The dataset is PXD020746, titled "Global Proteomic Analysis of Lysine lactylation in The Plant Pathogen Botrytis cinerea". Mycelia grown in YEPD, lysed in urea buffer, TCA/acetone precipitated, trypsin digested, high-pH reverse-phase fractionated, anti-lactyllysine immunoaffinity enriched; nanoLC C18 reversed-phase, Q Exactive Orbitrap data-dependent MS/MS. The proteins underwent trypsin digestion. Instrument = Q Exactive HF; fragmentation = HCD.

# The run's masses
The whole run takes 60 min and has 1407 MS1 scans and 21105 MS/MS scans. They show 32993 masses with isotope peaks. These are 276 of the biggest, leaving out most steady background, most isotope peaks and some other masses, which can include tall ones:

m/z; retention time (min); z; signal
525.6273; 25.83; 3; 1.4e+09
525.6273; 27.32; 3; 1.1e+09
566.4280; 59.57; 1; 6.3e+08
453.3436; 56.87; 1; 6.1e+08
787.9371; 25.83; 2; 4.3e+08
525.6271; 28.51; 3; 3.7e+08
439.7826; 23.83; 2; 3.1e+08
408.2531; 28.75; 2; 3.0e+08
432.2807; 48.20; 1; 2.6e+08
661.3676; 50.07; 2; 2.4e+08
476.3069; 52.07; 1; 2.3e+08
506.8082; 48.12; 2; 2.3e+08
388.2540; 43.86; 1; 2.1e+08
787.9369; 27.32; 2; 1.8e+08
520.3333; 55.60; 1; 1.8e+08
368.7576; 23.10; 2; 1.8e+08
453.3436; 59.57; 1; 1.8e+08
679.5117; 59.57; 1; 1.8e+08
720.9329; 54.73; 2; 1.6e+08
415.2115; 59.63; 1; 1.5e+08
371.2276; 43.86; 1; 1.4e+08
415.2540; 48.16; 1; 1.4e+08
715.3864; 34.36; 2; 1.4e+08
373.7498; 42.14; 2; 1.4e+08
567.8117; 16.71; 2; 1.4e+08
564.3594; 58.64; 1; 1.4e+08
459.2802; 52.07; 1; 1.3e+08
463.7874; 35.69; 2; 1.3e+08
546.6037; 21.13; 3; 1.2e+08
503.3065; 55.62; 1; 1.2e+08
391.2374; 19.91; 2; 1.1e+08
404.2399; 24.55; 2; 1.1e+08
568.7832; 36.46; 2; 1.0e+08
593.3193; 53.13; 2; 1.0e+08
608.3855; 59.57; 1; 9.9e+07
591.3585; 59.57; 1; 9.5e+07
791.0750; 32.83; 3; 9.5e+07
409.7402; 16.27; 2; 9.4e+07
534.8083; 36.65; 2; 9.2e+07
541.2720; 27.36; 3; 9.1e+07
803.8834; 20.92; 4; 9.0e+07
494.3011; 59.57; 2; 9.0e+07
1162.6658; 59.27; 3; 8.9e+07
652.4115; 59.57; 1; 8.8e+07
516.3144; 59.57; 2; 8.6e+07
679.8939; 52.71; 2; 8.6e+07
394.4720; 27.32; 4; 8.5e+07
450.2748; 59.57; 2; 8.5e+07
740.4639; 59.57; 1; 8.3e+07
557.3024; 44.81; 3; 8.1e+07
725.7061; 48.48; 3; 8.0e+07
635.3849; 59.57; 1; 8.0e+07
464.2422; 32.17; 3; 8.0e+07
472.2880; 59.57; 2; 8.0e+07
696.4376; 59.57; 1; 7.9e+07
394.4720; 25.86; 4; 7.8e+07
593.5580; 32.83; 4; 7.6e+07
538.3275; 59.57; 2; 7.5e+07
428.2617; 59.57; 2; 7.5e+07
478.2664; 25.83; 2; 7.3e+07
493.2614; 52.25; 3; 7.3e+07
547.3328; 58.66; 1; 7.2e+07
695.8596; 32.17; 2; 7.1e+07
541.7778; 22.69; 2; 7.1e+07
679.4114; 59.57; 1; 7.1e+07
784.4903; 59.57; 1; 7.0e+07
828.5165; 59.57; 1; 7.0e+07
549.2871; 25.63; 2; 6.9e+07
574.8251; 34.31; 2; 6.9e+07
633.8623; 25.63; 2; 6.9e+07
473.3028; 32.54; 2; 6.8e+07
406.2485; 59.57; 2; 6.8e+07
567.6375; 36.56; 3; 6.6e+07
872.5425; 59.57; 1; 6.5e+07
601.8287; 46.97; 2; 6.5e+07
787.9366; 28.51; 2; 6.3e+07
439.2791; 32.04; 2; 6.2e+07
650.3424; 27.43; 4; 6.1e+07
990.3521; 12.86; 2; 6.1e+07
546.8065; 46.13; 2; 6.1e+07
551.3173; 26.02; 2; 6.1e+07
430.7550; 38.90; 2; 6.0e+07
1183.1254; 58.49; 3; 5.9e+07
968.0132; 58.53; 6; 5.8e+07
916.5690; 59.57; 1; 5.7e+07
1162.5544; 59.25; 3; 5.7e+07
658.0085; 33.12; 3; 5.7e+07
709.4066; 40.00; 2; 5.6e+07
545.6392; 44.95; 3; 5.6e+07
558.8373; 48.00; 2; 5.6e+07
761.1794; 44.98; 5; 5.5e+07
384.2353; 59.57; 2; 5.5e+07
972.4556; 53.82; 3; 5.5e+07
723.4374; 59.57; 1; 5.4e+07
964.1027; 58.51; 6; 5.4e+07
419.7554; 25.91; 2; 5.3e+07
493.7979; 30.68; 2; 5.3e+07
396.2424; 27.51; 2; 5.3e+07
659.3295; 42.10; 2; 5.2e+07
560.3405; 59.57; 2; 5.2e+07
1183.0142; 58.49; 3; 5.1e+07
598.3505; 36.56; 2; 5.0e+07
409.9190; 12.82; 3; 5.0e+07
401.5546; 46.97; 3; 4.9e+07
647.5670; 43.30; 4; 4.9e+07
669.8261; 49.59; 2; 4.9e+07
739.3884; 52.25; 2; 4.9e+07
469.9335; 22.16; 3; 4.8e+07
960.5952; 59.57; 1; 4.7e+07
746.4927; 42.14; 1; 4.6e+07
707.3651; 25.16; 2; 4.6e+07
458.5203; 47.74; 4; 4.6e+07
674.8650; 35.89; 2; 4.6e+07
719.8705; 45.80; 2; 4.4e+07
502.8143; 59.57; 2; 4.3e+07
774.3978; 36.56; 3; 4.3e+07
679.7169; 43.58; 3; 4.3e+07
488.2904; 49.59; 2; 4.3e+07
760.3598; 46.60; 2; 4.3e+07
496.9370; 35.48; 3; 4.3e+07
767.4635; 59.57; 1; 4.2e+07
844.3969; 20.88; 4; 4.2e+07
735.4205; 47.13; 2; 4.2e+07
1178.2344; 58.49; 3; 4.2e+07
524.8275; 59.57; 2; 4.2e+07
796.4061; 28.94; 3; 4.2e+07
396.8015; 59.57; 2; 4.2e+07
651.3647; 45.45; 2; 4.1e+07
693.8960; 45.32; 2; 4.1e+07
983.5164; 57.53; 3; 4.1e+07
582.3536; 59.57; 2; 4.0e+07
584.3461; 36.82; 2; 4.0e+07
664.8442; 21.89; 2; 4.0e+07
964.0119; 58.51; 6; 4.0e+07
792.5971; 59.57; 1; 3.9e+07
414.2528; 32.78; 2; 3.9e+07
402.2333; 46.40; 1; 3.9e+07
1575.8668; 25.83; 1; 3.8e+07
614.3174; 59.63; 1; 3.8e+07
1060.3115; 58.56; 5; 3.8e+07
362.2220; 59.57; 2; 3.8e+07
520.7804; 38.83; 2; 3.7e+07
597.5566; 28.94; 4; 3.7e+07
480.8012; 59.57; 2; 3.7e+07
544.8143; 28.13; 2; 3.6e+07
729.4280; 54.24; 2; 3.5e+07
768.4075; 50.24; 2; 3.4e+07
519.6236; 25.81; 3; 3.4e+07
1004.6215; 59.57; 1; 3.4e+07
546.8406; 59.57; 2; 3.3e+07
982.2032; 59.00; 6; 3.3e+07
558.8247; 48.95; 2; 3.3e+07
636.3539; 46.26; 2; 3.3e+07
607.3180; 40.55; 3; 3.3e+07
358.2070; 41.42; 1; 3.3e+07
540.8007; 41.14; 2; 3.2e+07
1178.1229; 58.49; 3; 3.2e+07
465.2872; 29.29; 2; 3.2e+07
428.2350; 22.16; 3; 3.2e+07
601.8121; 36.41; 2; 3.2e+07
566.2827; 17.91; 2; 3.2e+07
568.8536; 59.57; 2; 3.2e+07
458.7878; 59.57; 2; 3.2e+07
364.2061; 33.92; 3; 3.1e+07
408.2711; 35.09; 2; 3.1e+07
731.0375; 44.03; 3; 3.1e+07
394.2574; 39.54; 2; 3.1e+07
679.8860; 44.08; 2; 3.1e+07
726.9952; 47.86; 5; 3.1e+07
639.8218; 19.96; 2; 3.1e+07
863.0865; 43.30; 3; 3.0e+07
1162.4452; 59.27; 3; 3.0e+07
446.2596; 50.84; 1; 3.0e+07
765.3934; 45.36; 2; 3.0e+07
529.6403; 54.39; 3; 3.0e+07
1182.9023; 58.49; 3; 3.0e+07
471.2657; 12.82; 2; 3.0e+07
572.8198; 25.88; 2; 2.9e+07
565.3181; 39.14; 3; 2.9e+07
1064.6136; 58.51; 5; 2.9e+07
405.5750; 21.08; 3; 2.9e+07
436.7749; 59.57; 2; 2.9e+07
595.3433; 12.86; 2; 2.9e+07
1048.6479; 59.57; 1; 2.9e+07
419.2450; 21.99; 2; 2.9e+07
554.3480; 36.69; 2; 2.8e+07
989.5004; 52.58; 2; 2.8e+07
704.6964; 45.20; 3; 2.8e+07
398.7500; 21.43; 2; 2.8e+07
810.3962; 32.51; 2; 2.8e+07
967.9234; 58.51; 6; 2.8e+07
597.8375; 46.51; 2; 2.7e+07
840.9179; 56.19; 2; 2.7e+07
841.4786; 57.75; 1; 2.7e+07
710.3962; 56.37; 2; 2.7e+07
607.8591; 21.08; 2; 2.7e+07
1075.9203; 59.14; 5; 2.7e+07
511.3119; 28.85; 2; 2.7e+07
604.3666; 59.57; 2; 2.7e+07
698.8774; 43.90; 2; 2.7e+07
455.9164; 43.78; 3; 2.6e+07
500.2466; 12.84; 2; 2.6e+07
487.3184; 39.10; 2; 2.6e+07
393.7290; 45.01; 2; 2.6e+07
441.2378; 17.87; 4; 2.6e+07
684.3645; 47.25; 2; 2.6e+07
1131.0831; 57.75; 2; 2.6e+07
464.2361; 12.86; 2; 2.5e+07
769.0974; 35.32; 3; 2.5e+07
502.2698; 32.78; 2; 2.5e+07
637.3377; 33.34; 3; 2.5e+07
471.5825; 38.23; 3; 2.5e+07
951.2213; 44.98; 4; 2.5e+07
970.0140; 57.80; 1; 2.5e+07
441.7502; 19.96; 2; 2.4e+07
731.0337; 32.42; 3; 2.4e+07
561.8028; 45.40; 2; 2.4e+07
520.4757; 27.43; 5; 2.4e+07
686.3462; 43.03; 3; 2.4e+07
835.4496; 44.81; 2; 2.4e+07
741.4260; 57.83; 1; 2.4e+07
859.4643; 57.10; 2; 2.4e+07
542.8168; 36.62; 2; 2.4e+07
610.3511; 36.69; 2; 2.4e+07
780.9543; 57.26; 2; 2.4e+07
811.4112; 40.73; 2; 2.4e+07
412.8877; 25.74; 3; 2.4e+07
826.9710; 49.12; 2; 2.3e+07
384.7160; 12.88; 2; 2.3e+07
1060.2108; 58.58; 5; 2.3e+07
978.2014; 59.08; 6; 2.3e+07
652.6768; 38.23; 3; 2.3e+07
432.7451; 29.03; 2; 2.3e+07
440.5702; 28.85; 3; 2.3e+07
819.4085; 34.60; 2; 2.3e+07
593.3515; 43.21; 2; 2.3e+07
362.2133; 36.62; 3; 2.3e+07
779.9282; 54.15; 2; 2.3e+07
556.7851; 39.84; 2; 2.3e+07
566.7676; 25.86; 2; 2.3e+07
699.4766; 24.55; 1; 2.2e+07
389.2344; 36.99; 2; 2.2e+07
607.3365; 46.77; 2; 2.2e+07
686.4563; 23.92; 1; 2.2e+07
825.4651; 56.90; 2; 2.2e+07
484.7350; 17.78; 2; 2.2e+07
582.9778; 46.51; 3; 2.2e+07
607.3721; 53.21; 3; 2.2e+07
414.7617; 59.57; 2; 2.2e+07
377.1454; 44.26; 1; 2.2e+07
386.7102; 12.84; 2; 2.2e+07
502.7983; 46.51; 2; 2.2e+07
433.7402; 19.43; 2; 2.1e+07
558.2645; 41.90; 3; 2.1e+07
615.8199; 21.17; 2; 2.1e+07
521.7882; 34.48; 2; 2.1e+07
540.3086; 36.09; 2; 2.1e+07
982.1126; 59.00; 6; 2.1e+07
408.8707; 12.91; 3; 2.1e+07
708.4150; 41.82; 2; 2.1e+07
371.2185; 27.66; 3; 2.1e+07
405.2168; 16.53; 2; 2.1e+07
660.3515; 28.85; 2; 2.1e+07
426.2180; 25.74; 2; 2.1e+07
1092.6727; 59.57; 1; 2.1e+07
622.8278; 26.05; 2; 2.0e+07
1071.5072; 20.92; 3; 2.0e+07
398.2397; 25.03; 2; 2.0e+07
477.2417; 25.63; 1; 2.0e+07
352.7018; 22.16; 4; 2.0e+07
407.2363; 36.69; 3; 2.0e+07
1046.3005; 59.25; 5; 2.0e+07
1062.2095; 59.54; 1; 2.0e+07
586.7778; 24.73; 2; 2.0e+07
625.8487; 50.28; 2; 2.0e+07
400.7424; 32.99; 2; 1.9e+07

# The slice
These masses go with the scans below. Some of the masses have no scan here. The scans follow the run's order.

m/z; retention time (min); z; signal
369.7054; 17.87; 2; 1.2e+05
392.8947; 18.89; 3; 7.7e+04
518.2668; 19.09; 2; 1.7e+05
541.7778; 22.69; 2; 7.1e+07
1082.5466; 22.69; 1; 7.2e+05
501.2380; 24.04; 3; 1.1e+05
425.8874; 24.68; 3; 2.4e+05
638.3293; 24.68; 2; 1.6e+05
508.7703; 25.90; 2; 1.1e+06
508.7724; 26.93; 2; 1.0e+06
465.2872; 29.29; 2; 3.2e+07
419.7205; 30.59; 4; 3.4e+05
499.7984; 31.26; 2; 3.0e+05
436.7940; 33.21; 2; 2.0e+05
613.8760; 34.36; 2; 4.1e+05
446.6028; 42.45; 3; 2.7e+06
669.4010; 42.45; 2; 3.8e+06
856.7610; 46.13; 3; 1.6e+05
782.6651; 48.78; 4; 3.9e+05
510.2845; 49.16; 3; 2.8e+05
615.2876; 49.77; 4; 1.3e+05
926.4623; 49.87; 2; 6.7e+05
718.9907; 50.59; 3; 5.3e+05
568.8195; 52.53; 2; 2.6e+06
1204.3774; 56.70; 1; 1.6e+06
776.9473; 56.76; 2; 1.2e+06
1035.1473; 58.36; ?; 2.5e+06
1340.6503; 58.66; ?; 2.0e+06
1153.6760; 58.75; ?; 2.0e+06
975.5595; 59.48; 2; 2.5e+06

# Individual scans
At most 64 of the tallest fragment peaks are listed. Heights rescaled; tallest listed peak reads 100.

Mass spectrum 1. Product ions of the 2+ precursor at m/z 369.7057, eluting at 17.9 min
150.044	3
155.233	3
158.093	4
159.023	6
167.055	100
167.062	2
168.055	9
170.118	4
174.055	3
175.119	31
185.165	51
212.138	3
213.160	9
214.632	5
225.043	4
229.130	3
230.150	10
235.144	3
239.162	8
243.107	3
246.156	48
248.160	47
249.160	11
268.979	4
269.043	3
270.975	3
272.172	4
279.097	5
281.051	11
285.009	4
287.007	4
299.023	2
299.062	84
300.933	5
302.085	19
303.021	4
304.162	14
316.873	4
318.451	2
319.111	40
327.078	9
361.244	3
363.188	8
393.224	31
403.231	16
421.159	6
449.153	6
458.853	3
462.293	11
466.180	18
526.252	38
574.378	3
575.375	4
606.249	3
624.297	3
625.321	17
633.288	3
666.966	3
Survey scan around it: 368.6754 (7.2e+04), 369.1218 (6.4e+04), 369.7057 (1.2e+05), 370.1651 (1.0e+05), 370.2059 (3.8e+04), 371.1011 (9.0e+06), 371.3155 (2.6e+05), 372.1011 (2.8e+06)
Ions assigned: nothing assigned
First choice: unidentified

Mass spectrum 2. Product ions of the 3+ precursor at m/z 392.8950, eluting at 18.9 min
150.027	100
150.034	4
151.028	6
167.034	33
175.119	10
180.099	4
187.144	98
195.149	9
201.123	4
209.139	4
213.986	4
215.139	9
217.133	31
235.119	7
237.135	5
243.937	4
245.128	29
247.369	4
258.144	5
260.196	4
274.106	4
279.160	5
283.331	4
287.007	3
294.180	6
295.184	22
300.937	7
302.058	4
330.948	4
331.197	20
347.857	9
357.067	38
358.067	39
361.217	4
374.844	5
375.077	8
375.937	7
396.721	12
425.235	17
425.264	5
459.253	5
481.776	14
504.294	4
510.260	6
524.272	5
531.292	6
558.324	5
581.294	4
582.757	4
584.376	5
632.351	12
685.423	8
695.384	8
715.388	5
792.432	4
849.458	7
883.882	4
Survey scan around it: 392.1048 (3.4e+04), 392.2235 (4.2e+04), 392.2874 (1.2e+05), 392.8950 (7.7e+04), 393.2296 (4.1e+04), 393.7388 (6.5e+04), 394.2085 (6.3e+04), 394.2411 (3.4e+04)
Ions assigned: 331.197 -> y3 +PSK, 459.253 -> y4 +Q, 558.324 -> y5 +V, 695.384 -> y6 +H, 792.432 -> y7 +P, 396.721 -> y7++, 849.458 -> y8 +G, 425.235 -> y8++, 481.776 -> y9++ +I, 215.139 -> b2 +TI, 187.144 -> a2
First choice: TIIGPHVQPSK (confidence 0.99)

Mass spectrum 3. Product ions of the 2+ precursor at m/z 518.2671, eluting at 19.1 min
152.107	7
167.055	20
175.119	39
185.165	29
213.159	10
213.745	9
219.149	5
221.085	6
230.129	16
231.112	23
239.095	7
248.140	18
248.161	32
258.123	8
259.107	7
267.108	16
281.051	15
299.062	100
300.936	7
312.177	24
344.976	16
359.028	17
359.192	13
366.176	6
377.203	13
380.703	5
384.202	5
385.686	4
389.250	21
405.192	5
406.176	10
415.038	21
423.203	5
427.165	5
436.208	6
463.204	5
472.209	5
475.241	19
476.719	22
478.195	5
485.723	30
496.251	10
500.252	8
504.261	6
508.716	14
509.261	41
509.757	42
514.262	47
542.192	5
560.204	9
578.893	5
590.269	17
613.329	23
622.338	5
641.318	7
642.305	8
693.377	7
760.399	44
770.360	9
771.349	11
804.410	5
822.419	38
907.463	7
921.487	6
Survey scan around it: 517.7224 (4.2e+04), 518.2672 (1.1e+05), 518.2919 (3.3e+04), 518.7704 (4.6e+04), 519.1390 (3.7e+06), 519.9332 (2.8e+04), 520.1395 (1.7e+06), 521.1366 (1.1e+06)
Ions assigned: 248.161 -> y2 +TK, 377.203 -> y3 +E, 514.262 -> y4 +H, 613.329 -> y5 +V, 760.399 -> y6 +F, 380.703 -> y6++, 907.463 -> y7 +F, 423.203 -> b3 +QFF, 359.192 -> y3-H2O, 496.251 -> y4-H2O, 258.123 -> b2-H2O, 259.107 -> b2-NH3, 405.192 -> b3-H2O, 406.176 -> b3-NH3, 504.261 -> b4-H2O, 641.318 -> b5-H2O, 642.305 -> b5-NH3, 770.360 -> b6-H2O, 771.349 -> b6-NH3, 385.686 -> b6-H2O++, 436.208 -> b7-H2O++, 248.140 -> a2, 509.261 -> p-H2O++, 509.757 -> p-NH3++, 366.176 -> int VHE, 384.202 -> int FVH
First choice: QFFVHETK (confidence 0.99)

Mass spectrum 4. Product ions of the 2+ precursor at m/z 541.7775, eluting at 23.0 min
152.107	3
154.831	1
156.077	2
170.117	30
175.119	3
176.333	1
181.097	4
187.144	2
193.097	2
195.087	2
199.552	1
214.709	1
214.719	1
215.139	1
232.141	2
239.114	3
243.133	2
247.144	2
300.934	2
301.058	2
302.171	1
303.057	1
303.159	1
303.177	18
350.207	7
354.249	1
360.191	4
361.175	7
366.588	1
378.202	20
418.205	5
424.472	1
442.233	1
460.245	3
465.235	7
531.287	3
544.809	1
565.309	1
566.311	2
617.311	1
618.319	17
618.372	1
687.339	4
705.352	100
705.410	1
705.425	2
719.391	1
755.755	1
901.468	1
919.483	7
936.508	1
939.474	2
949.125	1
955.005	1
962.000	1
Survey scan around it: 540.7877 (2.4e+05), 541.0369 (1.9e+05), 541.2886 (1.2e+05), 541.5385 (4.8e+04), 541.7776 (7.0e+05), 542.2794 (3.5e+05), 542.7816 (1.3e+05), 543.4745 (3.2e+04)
Ions assigned: 175.119 -> y1 +R, 232.141 -> y2 +G, 303.177 -> y3 +A, 418.205 -> y4 +D, 531.287 -> y5 +L, 618.319 -> y6 +S, 705.352 -> y7 +S, 919.483 -> y8 +K[hydroxyisobutyryl], 460.245 -> y8++, 378.202 -> b2 +YK[hydroxyisobutyryl], 465.235 -> b3 +S, 687.339 -> y7-H2O, 901.468 -> y8-H2O, 360.191 -> b2-H2O, 361.175 -> b2-NH3, 350.207 -> a2, 302.171 -> int K[hydroxyisobutyryl]S
First choice: YK[hydroxyisobutyryl]SSLDAGR (confidence 0.90)

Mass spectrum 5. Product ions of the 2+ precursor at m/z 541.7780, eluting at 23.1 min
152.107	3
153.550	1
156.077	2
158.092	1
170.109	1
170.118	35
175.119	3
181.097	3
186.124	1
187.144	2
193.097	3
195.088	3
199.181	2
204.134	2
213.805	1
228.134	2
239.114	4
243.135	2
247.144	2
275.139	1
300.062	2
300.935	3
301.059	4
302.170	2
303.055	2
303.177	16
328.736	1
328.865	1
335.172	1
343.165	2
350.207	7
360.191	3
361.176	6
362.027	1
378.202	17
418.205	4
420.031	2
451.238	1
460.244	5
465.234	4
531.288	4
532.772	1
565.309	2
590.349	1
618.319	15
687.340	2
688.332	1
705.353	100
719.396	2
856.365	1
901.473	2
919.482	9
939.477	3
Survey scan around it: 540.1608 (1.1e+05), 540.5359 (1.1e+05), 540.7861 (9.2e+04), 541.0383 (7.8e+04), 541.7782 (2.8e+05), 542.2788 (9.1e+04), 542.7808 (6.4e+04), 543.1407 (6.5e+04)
Same precursor as scan 4 and at about the same time. Shared peaks include that scan's y1, y3, y4, y5, y6, y7, y8 and y8++.
Ions assigned: 175.119 -> y1 +R, 303.177 -> y3 +AG, 418.205 -> y4 +D, 531.288 -> y5 +L, 618.319 -> y6 +S, 705.353 -> y7 +S, 919.482 -> y8 +K[hydroxyisobutyryl], 460.244 -> y8++, 378.202 -> b2 +YK[hydroxyisobutyryl], 465.234 -> b3 +S, 158.092 -> y1-NH3, 687.340 -> y7-H2O, 688.332 -> y7-NH3, 901.473 -> y8-H2O, 451.238 -> y8-H2O++, 360.191 -> b2-H2O, 361.176 -> b2-NH3, 350.207 -> a2, 532.772 -> p-H2O++, 302.170 -> int K[hydroxyisobutyryl]S
First choice: YK[hydroxyisobutyryl]SSLDAGR (confidence 0.90)

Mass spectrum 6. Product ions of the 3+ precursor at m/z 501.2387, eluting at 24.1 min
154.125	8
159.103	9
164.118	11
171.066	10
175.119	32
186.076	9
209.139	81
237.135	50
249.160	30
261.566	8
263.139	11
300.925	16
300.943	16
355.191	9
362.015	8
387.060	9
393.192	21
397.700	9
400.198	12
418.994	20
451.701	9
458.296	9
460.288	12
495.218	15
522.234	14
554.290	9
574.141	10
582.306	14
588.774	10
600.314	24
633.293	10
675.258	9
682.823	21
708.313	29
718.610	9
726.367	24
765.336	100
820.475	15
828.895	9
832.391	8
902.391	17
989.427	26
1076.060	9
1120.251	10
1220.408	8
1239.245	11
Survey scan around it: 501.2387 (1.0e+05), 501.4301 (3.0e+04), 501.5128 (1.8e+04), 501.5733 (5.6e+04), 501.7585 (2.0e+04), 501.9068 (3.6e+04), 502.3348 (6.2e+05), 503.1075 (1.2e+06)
Ions assigned: 175.119 -> y1 +R, 393.192 -> y3 +SM, 522.234 -> y4 +E, 708.313 -> y5 +W, 765.336 -> y6 +G, 902.391 -> y7 +H, 451.701 -> y7++, 989.427 -> y8 +S, 495.218 -> y8++, 633.293 -> y10++ +YI, 682.823 -> y11++ +V, 237.135 -> b2 +HV, 400.198 -> b3 +Y, 600.314 -> b5 +IS, 397.700 -> b7++ +HG, 582.306 -> b5-H2O, 209.139 -> a2, 263.139 -> int VY
First choice: HVYISHGWESMR (confidence 0.99)

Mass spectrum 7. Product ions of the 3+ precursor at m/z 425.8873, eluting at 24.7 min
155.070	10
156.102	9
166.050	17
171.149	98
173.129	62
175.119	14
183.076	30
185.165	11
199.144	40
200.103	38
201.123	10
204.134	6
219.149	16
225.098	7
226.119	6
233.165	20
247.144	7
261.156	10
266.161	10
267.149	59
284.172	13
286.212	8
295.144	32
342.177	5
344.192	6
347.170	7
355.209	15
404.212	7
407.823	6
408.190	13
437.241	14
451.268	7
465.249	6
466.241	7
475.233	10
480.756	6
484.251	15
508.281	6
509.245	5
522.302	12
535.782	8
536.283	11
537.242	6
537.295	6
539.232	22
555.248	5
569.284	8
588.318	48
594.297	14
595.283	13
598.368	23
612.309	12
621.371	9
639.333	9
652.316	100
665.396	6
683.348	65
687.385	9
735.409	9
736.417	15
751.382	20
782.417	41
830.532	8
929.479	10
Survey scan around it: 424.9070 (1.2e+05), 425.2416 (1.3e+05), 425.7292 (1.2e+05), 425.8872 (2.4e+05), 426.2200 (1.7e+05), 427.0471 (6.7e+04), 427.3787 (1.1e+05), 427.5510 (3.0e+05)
Ions assigned: 284.172 -> y2 +HK, 355.209 -> y3 +A, 484.251 -> y4 +E, 612.309 -> y5 +Q, 683.348 -> y6 +A, 342.177 -> y6++, 782.417 -> y7 +V, 929.479 -> y8 +F, 465.249 -> y8++, 200.103 -> b2 +AQ, 347.170 -> b3 +F, 266.161 -> y2-H2O, 466.241 -> y4-H2O, 594.297 -> y5-H2O, 595.283 -> y5-NH3, 183.076 -> b2-NH3
First choice: AQFFVAQEAHK (confidence 0.99)
Further peaks fit a co-eluting peptide: TVISHNVAIYR (3+, m/z 424.91): 175.119 -> y1, 201.123 -> b2, 451.268 -> y3, 522.302 -> y4, 621.371 -> y5, 735.409 -> y6

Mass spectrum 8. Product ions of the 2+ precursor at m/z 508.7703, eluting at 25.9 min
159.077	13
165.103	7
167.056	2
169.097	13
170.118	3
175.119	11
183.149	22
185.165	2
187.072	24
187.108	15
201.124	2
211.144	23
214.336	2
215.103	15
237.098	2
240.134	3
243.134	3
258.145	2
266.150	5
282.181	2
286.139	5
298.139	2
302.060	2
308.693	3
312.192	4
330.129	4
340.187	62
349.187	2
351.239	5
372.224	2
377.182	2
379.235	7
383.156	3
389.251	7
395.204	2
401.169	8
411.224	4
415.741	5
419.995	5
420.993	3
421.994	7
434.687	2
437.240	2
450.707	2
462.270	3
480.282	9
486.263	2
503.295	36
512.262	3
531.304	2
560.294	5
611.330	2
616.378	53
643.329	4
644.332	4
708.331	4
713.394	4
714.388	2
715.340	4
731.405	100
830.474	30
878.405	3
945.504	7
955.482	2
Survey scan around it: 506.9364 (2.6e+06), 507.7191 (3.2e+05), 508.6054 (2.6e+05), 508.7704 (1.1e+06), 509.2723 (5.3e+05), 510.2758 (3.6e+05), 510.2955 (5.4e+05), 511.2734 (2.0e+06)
Ions assigned: 175.119 -> y1 +R, 389.251 -> y2 +K[hydroxyisobutyryl], 503.295 -> y3 +N, 616.378 -> y4 +L, 308.693 -> y4++, 731.405 -> y5 +D, 830.474 -> y6 +V, 415.741 -> y6++, 945.504 -> y7 +D, 187.072 -> b2 +AD, 286.139 -> b3 +V, 401.169 -> b4 +D, 372.224 -> y2-NH3, 486.263 -> y3-NH3, 713.394 -> y5-H2O, 383.156 -> b4-H2O, 159.077 -> a2, 258.145 -> a3, 187.108 -> int DV-CO, 215.103 -> int DV, 330.129 -> int DVD
First choice: ADVDLNK[hydroxyisobutyryl]R (confidence 0.90)

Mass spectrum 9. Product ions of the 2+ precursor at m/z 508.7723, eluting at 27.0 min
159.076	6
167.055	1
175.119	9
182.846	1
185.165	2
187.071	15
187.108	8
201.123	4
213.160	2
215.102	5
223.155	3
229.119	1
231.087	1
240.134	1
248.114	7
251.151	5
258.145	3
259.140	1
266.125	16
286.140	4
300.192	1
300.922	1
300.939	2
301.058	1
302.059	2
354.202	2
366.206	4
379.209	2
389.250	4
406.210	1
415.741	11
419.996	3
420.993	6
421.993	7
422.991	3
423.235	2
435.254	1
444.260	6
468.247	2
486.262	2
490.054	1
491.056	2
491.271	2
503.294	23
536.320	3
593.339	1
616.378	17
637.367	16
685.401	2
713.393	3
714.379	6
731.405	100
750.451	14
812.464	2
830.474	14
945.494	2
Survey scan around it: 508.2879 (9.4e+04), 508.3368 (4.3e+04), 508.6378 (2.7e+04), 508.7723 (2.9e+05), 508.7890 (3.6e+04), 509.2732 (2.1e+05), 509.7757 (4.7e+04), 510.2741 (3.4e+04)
Same precursor as scan 8. The peaks in common include scan 8's y1, y2, y3, y4, y5, y6, y6++ and y7.
Ions assigned: 175.119 -> y1 +R, 389.250 -> y2 +K[hydroxyisobutyryl], 503.294 -> y3 +N, 616.378 -> y4 +L, 731.405 -> y5 +D, 366.206 -> y5++, 830.474 -> y6 +V, 415.741 -> y6++, 945.494 -> y7 +D, 187.071 -> b2 +AD, 286.140 -> b3 +V, 486.262 -> y3-NH3, 713.393 -> y5-H2O, 714.379 -> y5-NH3, 812.464 -> y6-H2O, 159.076 -> a2, 258.145 -> a3, 187.108 -> int DV-CO, 201.123 -> int DL-CO, 215.102 -> int DV, 229.119 -> int DL
First choice: ADVDLNK[hydroxyisobutyryl]R (confidence 0.90)

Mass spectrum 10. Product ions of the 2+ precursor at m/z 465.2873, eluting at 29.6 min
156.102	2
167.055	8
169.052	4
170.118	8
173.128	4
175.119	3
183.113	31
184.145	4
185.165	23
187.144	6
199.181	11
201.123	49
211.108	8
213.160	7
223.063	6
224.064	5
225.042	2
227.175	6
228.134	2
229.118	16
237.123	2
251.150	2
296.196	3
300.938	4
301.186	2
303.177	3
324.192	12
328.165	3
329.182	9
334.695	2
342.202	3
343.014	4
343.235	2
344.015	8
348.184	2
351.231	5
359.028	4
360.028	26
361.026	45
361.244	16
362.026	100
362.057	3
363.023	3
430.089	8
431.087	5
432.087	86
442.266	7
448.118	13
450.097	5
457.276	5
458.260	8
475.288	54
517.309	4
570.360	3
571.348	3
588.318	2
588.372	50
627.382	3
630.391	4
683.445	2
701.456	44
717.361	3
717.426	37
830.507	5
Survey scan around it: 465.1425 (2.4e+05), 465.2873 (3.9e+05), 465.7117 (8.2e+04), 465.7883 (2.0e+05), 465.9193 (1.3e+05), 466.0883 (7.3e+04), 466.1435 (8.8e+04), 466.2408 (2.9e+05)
Ions assigned: 361.244 -> y2 +K[hydroxyisobutyryl]K, 475.288 -> y3 +N, 588.372 -> y4 +L, 830.507 -> y6 +LE, 213.160 -> b2 +VL, 342.202 -> b3 +E, 343.235 -> y2-H2O, 457.276 -> y3-H2O, 458.260 -> y3-NH3, 570.360 -> y4-H2O, 571.348 -> y4-NH3, 324.192 -> b3-H2O, 185.165 -> a2, 442.266 -> int LNK[hydroxyisobutyryl]
First choice: VLELNK[hydroxyisobutyryl]K (confidence 0.80); VLELNKK[hydroxyisobutyryl] (confidence 0.05)

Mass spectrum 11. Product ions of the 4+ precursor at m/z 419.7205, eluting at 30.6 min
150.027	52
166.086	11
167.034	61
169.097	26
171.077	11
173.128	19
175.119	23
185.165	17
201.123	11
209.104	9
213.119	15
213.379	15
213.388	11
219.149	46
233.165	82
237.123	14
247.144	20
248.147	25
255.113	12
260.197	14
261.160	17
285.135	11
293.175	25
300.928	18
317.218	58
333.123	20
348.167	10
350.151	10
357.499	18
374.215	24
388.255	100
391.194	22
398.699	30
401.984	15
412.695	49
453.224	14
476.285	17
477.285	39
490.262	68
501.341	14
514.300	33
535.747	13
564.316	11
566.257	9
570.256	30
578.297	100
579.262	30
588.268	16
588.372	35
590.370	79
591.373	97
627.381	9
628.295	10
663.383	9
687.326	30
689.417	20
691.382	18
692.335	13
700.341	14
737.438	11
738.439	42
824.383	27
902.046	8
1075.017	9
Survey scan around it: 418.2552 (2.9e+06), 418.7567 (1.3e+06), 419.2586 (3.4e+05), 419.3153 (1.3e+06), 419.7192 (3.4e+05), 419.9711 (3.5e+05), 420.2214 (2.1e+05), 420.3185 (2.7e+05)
Ions assigned: 260.197 -> y2 +IK, 317.218 -> y3 +G, 388.255 -> y4 +A, 501.341 -> y5 +I, 588.372 -> y6 +S, 689.417 -> y7 +T, 169.097 -> b2 +PA, 453.224 -> b4 +FH, 687.326 -> b6 +YA, 824.383 -> b7 +H, 412.695 -> b7++, 588.268 -> b10++ +YTS, 535.747 -> b9-H2O++, 579.262 -> b10-H2O++
First choice: PAFHYAHYTSIAGIK (confidence 0.99)

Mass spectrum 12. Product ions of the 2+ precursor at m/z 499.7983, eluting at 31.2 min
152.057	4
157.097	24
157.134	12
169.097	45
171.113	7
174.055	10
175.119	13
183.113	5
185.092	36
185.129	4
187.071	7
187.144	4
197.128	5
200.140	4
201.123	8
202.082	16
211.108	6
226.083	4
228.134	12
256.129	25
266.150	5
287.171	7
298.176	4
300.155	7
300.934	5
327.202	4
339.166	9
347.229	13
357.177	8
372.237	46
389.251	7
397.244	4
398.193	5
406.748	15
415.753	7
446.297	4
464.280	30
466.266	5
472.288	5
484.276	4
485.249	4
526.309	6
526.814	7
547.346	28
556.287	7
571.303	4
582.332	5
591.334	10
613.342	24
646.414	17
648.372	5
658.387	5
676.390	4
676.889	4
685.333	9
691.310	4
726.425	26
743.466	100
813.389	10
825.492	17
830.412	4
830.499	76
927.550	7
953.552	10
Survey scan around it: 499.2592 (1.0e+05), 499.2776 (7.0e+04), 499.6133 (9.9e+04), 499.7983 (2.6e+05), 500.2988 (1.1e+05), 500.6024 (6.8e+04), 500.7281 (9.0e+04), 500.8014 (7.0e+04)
Ions assigned: 347.229 -> y3 +SLK, 446.297 -> y4 +V, 547.346 -> y5 +T, 646.414 -> y6 +V, 743.466 -> y7 +P, 372.237 -> y7++, 830.499 -> y8 +S, 415.753 -> y8++, 927.550 -> y9 +P, 464.280 -> y9++, 169.097 -> b2 +AP, 256.129 -> b3 +S, 406.748 -> y8-H2O++, 228.134 -> a3, 157.097 -> int PS-CO, 183.113 -> int VT-H2O, 185.092 -> int PS, 197.128 -> int PV, 201.123 -> int VT, 298.176 -> int PVT, 397.244 -> int PVTV, 484.276 -> int PVTVS
First choice: APSPVTVSLK (confidence 0.99)
Further peaks fit a co-eluting peptide: ALQEAFYR (2+, m/z 499.26): 175.119 -> y1, 185.129 -> b2, 485.249 -> y3, 556.287 -> y4, 685.333 -> y5, 813.389 -> y6

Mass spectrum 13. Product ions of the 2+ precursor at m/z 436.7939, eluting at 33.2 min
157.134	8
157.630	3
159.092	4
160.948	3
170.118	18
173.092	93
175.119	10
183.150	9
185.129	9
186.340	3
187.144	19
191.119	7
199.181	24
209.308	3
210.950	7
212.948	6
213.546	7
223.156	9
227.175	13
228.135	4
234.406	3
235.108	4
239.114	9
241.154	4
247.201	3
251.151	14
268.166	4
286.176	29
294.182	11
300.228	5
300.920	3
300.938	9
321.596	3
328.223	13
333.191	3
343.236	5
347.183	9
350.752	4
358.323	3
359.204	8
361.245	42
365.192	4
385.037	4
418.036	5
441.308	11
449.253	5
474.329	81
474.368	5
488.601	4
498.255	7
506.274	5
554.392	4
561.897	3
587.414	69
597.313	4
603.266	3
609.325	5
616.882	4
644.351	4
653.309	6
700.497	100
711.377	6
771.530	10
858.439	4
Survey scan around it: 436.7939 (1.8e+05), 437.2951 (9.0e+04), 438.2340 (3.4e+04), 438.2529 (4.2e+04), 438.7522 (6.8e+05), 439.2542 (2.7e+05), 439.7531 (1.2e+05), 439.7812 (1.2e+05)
Ions assigned: 361.245 -> y3 +LTK, 474.329 -> y4 +L, 587.414 -> y5 +L, 700.497 -> y6 +L, 350.752 -> y6++, 771.530 -> y7 +A, 173.092 -> b2 +TA, 286.176 -> b3 +L, 343.236 -> y3-H2O, 268.166 -> b3-H2O, 157.134 -> int AL-CO, 185.129 -> int AL, 199.181 -> int LL-CO, 227.175 -> int LL, 328.223 -> int LLT, 441.308 -> int LLLT
First choice: TALLLLTK (confidence 0.95)

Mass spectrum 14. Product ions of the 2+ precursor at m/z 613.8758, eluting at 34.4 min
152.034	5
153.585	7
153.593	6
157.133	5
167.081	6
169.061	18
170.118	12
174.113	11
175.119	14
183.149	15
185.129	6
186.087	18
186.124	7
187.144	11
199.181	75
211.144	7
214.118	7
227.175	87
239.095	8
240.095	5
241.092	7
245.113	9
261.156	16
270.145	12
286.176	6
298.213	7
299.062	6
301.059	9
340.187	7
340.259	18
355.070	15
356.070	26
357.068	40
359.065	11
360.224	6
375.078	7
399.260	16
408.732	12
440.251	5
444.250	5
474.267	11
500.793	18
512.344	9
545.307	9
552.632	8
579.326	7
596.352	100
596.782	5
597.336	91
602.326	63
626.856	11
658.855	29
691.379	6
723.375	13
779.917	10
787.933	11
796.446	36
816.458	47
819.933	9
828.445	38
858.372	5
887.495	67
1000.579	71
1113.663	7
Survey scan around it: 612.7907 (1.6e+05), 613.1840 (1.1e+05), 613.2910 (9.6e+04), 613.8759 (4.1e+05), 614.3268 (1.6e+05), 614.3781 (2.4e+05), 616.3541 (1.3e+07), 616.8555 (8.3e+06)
Ions assigned: 261.156 -> y2 +NK, 360.224 -> y3 +V, 474.267 -> y4 +N, 545.307 -> y5 +A, 602.326 -> y6 +G, 816.458 -> y7 +K[hydroxyisobutyryl], 408.732 -> y7++, 887.495 -> y8 +A, 444.250 -> y8++, 1000.579 -> y9 +L, 500.793 -> y9++, 1113.663 -> y10 +L, 227.175 -> b2 +IL, 340.259 -> b3 +L, 199.181 -> a2, 157.133 -> int LA-CO, 185.129 -> int LA, 186.087 -> int AN, 186.124 -> int NV-CO, 214.118 -> int NV, 286.176 -> int AK[hydroxyisobutyryl], 298.213 -> int LLA, 399.260 -> int LAK[hydroxyisobutyryl], 512.344 -> int LLAK[hydroxyisobutyryl]
First choice: ILLAK[hydroxyisobutyryl]GANVNK (confidence 0.90)

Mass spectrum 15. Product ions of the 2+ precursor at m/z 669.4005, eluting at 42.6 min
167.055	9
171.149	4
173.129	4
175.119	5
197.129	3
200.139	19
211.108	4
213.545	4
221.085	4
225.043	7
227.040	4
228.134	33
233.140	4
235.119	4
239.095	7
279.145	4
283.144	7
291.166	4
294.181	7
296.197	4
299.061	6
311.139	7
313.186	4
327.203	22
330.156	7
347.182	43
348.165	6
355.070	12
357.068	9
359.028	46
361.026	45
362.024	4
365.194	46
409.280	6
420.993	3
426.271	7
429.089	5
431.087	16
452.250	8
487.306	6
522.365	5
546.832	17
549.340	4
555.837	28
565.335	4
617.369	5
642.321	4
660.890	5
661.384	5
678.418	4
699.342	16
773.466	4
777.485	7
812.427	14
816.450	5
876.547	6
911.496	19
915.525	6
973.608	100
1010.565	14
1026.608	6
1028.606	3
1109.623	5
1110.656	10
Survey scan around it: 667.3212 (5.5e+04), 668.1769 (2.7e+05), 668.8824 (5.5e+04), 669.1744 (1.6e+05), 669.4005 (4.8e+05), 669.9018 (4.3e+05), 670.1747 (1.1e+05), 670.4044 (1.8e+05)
Ions assigned: 294.181 -> y2 +FK, 452.250 -> y4 +SA, 565.335 -> y5 +I, 678.418 -> y6 +I, 777.485 -> y7 +V, 876.547 -> y8 +V, 973.608 -> y9 +P, 487.306 -> y9++, 555.837 -> y10++ +H, 228.134 -> b2 +NI, 365.194 -> b3 +H, 773.466 -> b7, 546.832 -> y10-H2O++, 211.108 -> b2-NH3, 347.182 -> b3-H2O, 348.165 -> b3-NH3, 1026.608 -> b10-H2O, 200.139 -> a2, 660.890 -> p-NH3++, 197.129 -> int PV, 235.119 -> int HP, 296.197 -> int PVV, 409.280 -> int PVVI, 522.365 -> int PVVII
First choice: NIHPVVIISAFK (confidence 0.99)

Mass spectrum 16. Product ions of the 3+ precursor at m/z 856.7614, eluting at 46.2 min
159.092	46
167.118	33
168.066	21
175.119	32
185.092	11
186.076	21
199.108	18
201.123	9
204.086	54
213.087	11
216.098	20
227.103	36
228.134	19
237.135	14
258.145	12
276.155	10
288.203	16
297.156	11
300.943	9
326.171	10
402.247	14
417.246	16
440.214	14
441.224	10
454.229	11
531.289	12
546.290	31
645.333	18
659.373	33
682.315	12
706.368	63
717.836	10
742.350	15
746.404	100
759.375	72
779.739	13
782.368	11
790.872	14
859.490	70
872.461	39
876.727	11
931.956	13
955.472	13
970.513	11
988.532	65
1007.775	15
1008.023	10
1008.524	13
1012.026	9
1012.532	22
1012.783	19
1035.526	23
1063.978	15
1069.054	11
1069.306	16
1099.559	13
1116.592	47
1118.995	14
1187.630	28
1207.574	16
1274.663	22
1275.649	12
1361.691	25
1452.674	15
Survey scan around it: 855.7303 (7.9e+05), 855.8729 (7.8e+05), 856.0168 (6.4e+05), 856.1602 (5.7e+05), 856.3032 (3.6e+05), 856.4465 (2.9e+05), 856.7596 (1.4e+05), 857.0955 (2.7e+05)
Ions assigned: 175.119 -> y1 +R, 288.203 -> y2 +L, 417.246 -> y3 +E, 546.290 -> y4 +E, 659.373 -> y5 +L, 746.404 -> y6 +S, 859.490 -> y7 +L, 988.532 -> y8 +E, 1116.592 -> y9 +Q, 1187.630 -> y10 +A, 1274.663 -> y11 +S, 1361.691 -> y12 +S, 931.956 -> y17++, 237.135 -> b2 +VH, 441.224 -> b4 +FG, 706.368 -> b7 +PPA, 1207.574 -> b12, 1452.674 -> b15 +SSA, 790.872 -> b16++ +Q, 970.513 -> y8-H2O, 1099.559 -> y9-NH3, 682.315 -> b14-H2O++, 717.836 -> b15-H2O++, 185.092 -> int PS, 201.123 -> int LS, 454.229 -> int PAPST
First choice: VHFGPPAPSTSESSAQELSLEELR (confidence 0.99)

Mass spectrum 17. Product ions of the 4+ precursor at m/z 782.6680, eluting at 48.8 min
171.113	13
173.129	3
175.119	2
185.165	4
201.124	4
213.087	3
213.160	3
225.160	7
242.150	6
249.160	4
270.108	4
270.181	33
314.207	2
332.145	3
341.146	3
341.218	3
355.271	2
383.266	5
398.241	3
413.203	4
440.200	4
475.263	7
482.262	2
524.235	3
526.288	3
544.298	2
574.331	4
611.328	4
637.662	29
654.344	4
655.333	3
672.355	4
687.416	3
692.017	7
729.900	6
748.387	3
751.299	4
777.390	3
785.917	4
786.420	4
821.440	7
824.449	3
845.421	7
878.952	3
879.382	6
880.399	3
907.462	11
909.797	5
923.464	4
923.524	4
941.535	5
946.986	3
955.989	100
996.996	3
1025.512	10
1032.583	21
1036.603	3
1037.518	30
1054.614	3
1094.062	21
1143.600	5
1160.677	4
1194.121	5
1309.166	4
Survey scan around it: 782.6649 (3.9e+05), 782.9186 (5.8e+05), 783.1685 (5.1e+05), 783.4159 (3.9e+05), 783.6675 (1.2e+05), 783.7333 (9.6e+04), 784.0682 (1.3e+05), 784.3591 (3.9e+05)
Ions assigned: 175.119 -> y1 +R, 475.263 -> y4 +AQT, 574.331 -> y5 +V, 687.416 -> y6 +L, 1032.583 -> y9 +PTF, 1160.677 -> y10 +K, 785.917 -> y14++, 821.440 -> y15++ +A, 878.952 -> y16++ +D, 907.462 -> y17++ +G, 955.989 -> y18++ +P, 637.662 -> y18+++, 1037.518 -> y19++ +Y, 692.017 -> y19+++, 1094.062 -> y20++ +L, 1143.600 -> y21++ +V, 1194.121 -> y22++ +T, 1309.166 -> y24++ +TE, 171.113 -> b2 +GL, 270.181 -> b3 +V, 383.266 -> b4 +I, 941.535 -> b9, 1054.614 -> b10 +L, 946.986 -> y18-H2O++, 824.449 -> b8-H2O, 923.524 -> b9-H2O, 1036.603 -> b10-H2O, 355.271 -> a4, 173.129 -> int TV-CO, 185.165 -> int LV-CO, 201.124 -> int TV, 213.160 -> int LV, 242.150 -> int IQ, 270.108 -> int PGD, 314.207 -> int TVL, 332.145 -> int TET, 341.146 -> int PGDA, 341.218 -> int VIQ, 786.420 -> y14++ 13C
First choice: GLVIQTETVLYPGDASEGHKPTFLVAQTR (confidence 0.99)

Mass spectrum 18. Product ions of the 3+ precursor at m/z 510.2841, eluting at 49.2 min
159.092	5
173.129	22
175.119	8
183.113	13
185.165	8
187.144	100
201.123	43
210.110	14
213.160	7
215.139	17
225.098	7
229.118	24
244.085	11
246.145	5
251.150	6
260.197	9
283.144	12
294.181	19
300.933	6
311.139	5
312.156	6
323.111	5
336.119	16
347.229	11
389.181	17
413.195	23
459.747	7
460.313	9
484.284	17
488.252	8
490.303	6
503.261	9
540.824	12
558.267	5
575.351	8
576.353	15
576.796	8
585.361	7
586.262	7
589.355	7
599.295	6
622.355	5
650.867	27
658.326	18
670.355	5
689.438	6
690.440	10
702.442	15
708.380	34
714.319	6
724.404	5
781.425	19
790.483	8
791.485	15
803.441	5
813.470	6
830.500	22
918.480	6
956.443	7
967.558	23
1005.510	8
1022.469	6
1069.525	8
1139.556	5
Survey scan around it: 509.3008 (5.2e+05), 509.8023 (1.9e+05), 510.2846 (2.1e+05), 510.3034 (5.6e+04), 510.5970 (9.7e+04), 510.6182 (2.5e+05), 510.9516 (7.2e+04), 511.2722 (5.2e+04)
Ions assigned: 260.197 -> y2 +LK, 347.229 -> y3 +S, 460.313 -> y4 +L, 589.355 -> y5 +E, 702.442 -> y6 +L, 830.500 -> y7 +Q, 967.558 -> y8 +H, 484.284 -> y8++, 540.824 -> y9++ +L, 622.355 -> y10++ +Y, 650.867 -> y11++ +G, 708.380 -> y12++ +D, 229.118 -> b2 +ID, 1069.525 -> b9, 813.470 -> y7-NH3, 201.123 -> a2, 336.119 -> int DGY
First choice: IDGYLHQLELSLK (confidence 0.99)

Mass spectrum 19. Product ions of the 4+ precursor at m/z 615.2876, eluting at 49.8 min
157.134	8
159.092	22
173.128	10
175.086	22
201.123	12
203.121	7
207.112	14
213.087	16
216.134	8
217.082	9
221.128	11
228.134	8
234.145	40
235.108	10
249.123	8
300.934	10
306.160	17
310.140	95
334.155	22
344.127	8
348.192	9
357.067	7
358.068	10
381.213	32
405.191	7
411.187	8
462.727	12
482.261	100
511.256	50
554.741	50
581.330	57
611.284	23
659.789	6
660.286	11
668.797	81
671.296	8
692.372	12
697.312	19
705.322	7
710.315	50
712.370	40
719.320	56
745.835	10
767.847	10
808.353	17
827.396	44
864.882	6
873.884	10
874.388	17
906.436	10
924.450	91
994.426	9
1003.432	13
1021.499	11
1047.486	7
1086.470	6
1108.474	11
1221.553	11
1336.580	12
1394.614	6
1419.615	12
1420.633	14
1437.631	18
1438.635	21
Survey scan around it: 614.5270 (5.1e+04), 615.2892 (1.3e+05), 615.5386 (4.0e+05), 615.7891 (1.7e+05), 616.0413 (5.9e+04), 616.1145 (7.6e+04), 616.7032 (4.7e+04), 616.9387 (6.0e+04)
Ions assigned: 234.145 -> y2 +SK, 381.213 -> y3 +F, 482.261 -> y4 +T, 581.330 -> y5 +V, 712.370 -> y6 +M, 827.396 -> y7 +D, 924.450 -> y8 +P, 462.727 -> y8++, 1021.499 -> y9 +P, 511.256 -> y9++, 334.155 -> b2 +FW, 405.191 -> b3 +A, 671.296 -> b5 +HE, 808.353 -> b6 +H, 994.426 -> b7 +W, 1108.474 -> b8 +N, 554.741 -> b8++, 1221.553 -> b9 +L, 611.284 -> b9++, 1336.580 -> b10 +D, 668.797 -> b10++, 1437.631 -> b11 +T, 719.320 -> b11++, 767.847 -> b12++ +P, 873.884 -> b14++ +PD, 216.134 -> y2-H2O, 906.436 -> y8-H2O, 659.789 -> b10-H2O++, 660.286 -> b10-NH3++, 1419.615 -> b11-H2O, 710.315 -> b11-H2O++, 864.882 -> b14-H2O++, 306.160 -> a2, 173.128 -> int VT-CO, 201.123 -> int VT, 207.112 -> int FS-CO, 213.087 -> int PD, 217.082 -> int DT, 221.128 -> int TF-CO, 228.134 -> int NL, 235.108 -> int FS, 249.123 -> int TF, 310.140 -> int PPD, 344.127 -> int PDM, 348.192 -> int VTF, 411.187 -> int DTPP, 159.092 -> immonium W, 874.388 -> b14++ 13C, 1438.635 -> b11 13C
First choice: FWAHEHWNLDTPPDMVTFSK (confidence 0.99)

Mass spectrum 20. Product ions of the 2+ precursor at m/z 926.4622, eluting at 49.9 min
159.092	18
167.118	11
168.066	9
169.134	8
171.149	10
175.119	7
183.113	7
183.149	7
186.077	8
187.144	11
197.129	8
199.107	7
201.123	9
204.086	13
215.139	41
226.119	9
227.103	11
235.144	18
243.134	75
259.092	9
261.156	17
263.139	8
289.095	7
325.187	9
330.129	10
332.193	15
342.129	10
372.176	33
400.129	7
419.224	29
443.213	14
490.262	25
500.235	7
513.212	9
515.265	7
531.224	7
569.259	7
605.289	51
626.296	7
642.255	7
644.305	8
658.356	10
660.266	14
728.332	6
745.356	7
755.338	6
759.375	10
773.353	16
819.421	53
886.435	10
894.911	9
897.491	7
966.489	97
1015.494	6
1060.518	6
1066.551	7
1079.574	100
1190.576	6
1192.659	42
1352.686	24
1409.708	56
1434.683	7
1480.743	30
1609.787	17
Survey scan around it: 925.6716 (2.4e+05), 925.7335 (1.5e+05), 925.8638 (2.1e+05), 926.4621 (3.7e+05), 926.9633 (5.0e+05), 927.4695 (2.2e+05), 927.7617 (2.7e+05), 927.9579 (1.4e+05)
Ions assigned: 261.156 -> y2 +NK, 332.193 -> y3 +A, 419.224 -> y4 +S, 490.262 -> y5 +A, 605.289 -> y6 +D, 819.421 -> y7 +K[hydroxyisobutyryl], 966.489 -> y8 +F, 1079.574 -> y9 +L, 1192.659 -> y10 +I, 1352.686 -> y11 +C[Carbamidomethyl], 1409.708 -> y12 +G, 1480.743 -> y13 +A, 1609.787 -> y14 +E, 243.134 -> b2 +LE, 372.176 -> b3 +E, 443.213 -> b4 +A, 500.235 -> b5 +G, 660.266 -> b6 +C[Carbamidomethyl], 773.353 -> b7 +I, 886.435 -> b8 +L, 642.255 -> b6-H2O, 755.338 -> b7-H2O, 1015.494 -> b9-H2O, 215.139 -> a2, 745.356 -> a7, 259.092 -> int EE, 289.095 -> int AGC[Carbamidomethyl], 330.129 -> int EEA
First choice: LEEAGC[Carbamidomethyl]ILFK[hydroxyisobutyryl]DASANK (confidence 0.90)

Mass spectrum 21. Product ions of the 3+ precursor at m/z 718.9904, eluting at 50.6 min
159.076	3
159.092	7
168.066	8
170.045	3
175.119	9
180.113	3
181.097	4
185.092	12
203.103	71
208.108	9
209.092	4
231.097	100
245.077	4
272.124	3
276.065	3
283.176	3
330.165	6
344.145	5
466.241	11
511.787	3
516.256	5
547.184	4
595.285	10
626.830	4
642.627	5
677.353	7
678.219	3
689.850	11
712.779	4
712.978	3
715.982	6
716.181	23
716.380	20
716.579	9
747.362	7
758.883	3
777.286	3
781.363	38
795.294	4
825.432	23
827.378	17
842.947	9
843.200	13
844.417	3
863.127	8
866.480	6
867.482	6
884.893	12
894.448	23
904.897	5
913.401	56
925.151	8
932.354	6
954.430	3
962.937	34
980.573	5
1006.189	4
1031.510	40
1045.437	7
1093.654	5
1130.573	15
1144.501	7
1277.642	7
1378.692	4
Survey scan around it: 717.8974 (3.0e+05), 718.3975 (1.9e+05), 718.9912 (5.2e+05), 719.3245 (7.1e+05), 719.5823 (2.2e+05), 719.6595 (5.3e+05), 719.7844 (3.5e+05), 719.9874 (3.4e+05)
Ions assigned: 175.119 -> y1 +R, 466.241 -> y3 +YQ, 595.285 -> y4 +E, 781.363 -> y5 +W, 894.448 -> y6 +I, 1031.510 -> y7 +H, 516.256 -> y7++, 1130.573 -> y8 +V, 1277.642 -> y9 +F, 1378.692 -> y10 +T, 689.850 -> y10++, 747.362 -> y11++ +D, 827.378 -> y12++ +C[Carbamidomethyl], 884.893 -> y13++ +D, 913.401 -> y14++ +G, 962.937 -> y15++ +V, 231.097 -> b2 +TE, 330.165 -> b3 +V, 954.430 -> y15-NH3++, 203.103 -> a2, 272.124 -> int VGD, 276.065 -> int DC[Carbamidomethyl], 159.092 -> immonium W
First choice: TEVGDC[Carbamidomethyl]DTFVHIWEYQR (confidence 0.99)

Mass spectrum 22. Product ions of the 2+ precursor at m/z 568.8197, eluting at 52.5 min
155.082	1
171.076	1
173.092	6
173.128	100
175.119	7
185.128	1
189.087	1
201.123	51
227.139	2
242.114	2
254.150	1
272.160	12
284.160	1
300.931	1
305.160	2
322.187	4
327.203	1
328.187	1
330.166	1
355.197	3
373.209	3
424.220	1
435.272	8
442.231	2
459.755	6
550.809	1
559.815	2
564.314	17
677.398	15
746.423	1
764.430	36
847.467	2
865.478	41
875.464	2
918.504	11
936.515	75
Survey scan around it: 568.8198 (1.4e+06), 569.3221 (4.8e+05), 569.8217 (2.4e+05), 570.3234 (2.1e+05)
Ions assigned: 175.119 -> y1 +R, 322.187 -> y2 +F, 435.272 -> y3 +I, 564.314 -> y4 +E, 677.398 -> y5 +L, 764.430 -> y6 +S, 865.478 -> y7 +T, 936.515 -> y8 +A, 201.123 -> b2 +SL, 272.160 -> b3 +A, 373.209 -> b4 +T, 305.160 -> y2-NH3, 746.423 -> y6-H2O, 847.467 -> y7-H2O, 918.504 -> y8-H2O, 459.755 -> y8-H2O++, 254.150 -> b3-H2O, 355.197 -> b4-H2O, 442.231 -> b5-H2O, 173.128 -> a2, 559.815 -> p-H2O++, 155.082 -> int AT-H2O, 171.076 -> int TS-H2O, 173.092 -> int AT, 185.128 -> int LA, 189.087 -> int TS, 330.166 -> int SLE
First choice: SLATSLEIFR (confidence 0.99)

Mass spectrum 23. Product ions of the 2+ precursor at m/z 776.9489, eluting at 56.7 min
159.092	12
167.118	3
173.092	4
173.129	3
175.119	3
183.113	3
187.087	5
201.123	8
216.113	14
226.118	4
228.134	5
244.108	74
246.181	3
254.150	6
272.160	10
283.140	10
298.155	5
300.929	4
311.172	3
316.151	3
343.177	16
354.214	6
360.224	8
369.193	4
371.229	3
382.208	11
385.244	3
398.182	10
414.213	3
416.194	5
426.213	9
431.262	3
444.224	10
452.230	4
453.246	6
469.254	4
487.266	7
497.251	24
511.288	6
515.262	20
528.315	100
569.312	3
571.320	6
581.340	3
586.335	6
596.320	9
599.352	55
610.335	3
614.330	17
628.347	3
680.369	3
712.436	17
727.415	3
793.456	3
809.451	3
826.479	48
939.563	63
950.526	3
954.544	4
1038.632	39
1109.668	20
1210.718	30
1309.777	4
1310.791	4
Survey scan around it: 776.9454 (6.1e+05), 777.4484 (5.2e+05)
Ions assigned: 246.181 -> y2 +VK, 360.224 -> y3 +N, 431.262 -> y4 +A, 528.315 -> y5 +P, 599.352 -> y6 +A, 712.436 -> y7 +I, 826.479 -> y8 +N, 939.563 -> y9 +I, 1038.632 -> y10 +V, 1109.668 -> y11 +A, 1210.718 -> y12 +T, 1309.777 -> y13 +V, 244.108 -> b2 +GW, 343.177 -> b3 +V, 444.224 -> b4 +T, 515.262 -> b5 +A, 614.330 -> b6 +V, 727.415 -> b7 +I, 954.544 -> b9 +NI, 511.288 -> y5-NH3, 809.451 -> y8-NH3, 426.213 -> b4-H2O, 497.251 -> b5-H2O, 596.320 -> b6-H2O, 216.113 -> a2, 487.266 -> a5, 586.335 -> a6, 173.092 -> int TA, 173.129 -> int VT-CO, 183.113 -> int VT-H2O, 201.123 -> int VT, 228.134 -> int IN, 254.150 -> int VTA-H2O, 272.160 -> int VTA, 283.140 -> int PAN, 371.229 -> int VTAV, 382.208 -> int PANV, 385.244 -> int TAVI, 159.092 -> immonium W, 1310.791 -> y13 13C
First choice: GWVTAVINIAPANVK (confidence 0.99)

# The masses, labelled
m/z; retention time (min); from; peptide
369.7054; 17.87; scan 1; unknown
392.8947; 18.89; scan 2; TIIGPHVQPSK
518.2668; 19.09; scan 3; QFFVHETK
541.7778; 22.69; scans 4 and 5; YK[hydroxyisobutyryl]SSLDAGR
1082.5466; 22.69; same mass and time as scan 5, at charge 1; YK[hydroxyisobutyryl]SSLDAGR
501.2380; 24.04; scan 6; HVYISHGWESMR
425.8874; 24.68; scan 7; AQFFVAQEAHK
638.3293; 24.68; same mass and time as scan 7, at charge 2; AQFFVAQEAHK
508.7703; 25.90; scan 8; ADVDLNK[hydroxyisobutyryl]R
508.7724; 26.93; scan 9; ADVDLNK[hydroxyisobutyryl]R
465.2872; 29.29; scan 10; VLELNK[hydroxyisobutyryl]K (site uncertain)
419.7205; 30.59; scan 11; PAFHYAHYTSIAGIK
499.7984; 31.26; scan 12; APSPVTVSLK
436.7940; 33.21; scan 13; TALLLLTK
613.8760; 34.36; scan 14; ILLAK[hydroxyisobutyryl]GANVNK
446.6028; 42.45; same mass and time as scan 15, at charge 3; NIHPVVIISAFK
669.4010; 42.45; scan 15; NIHPVVIISAFK
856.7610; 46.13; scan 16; VHFGPPAPSTSESSAQELSLEELR
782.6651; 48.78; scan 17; GLVIQTETVLYPGDASEGHKPTFLVAQTR
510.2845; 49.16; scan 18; IDGYLHQLELSLK
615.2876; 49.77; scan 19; FWAHEHWNLDTPPDMVTFSK
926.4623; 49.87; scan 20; LEEAGC[Carbamidomethyl]ILFK[hydroxyisobutyryl]DASANK
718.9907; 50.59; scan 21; TEVGDC[Carbamidomethyl]DTFVHIWEYQR
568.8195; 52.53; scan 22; SLATSLEIFR
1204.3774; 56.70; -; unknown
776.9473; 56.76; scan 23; GWVTAVINIAPANVK
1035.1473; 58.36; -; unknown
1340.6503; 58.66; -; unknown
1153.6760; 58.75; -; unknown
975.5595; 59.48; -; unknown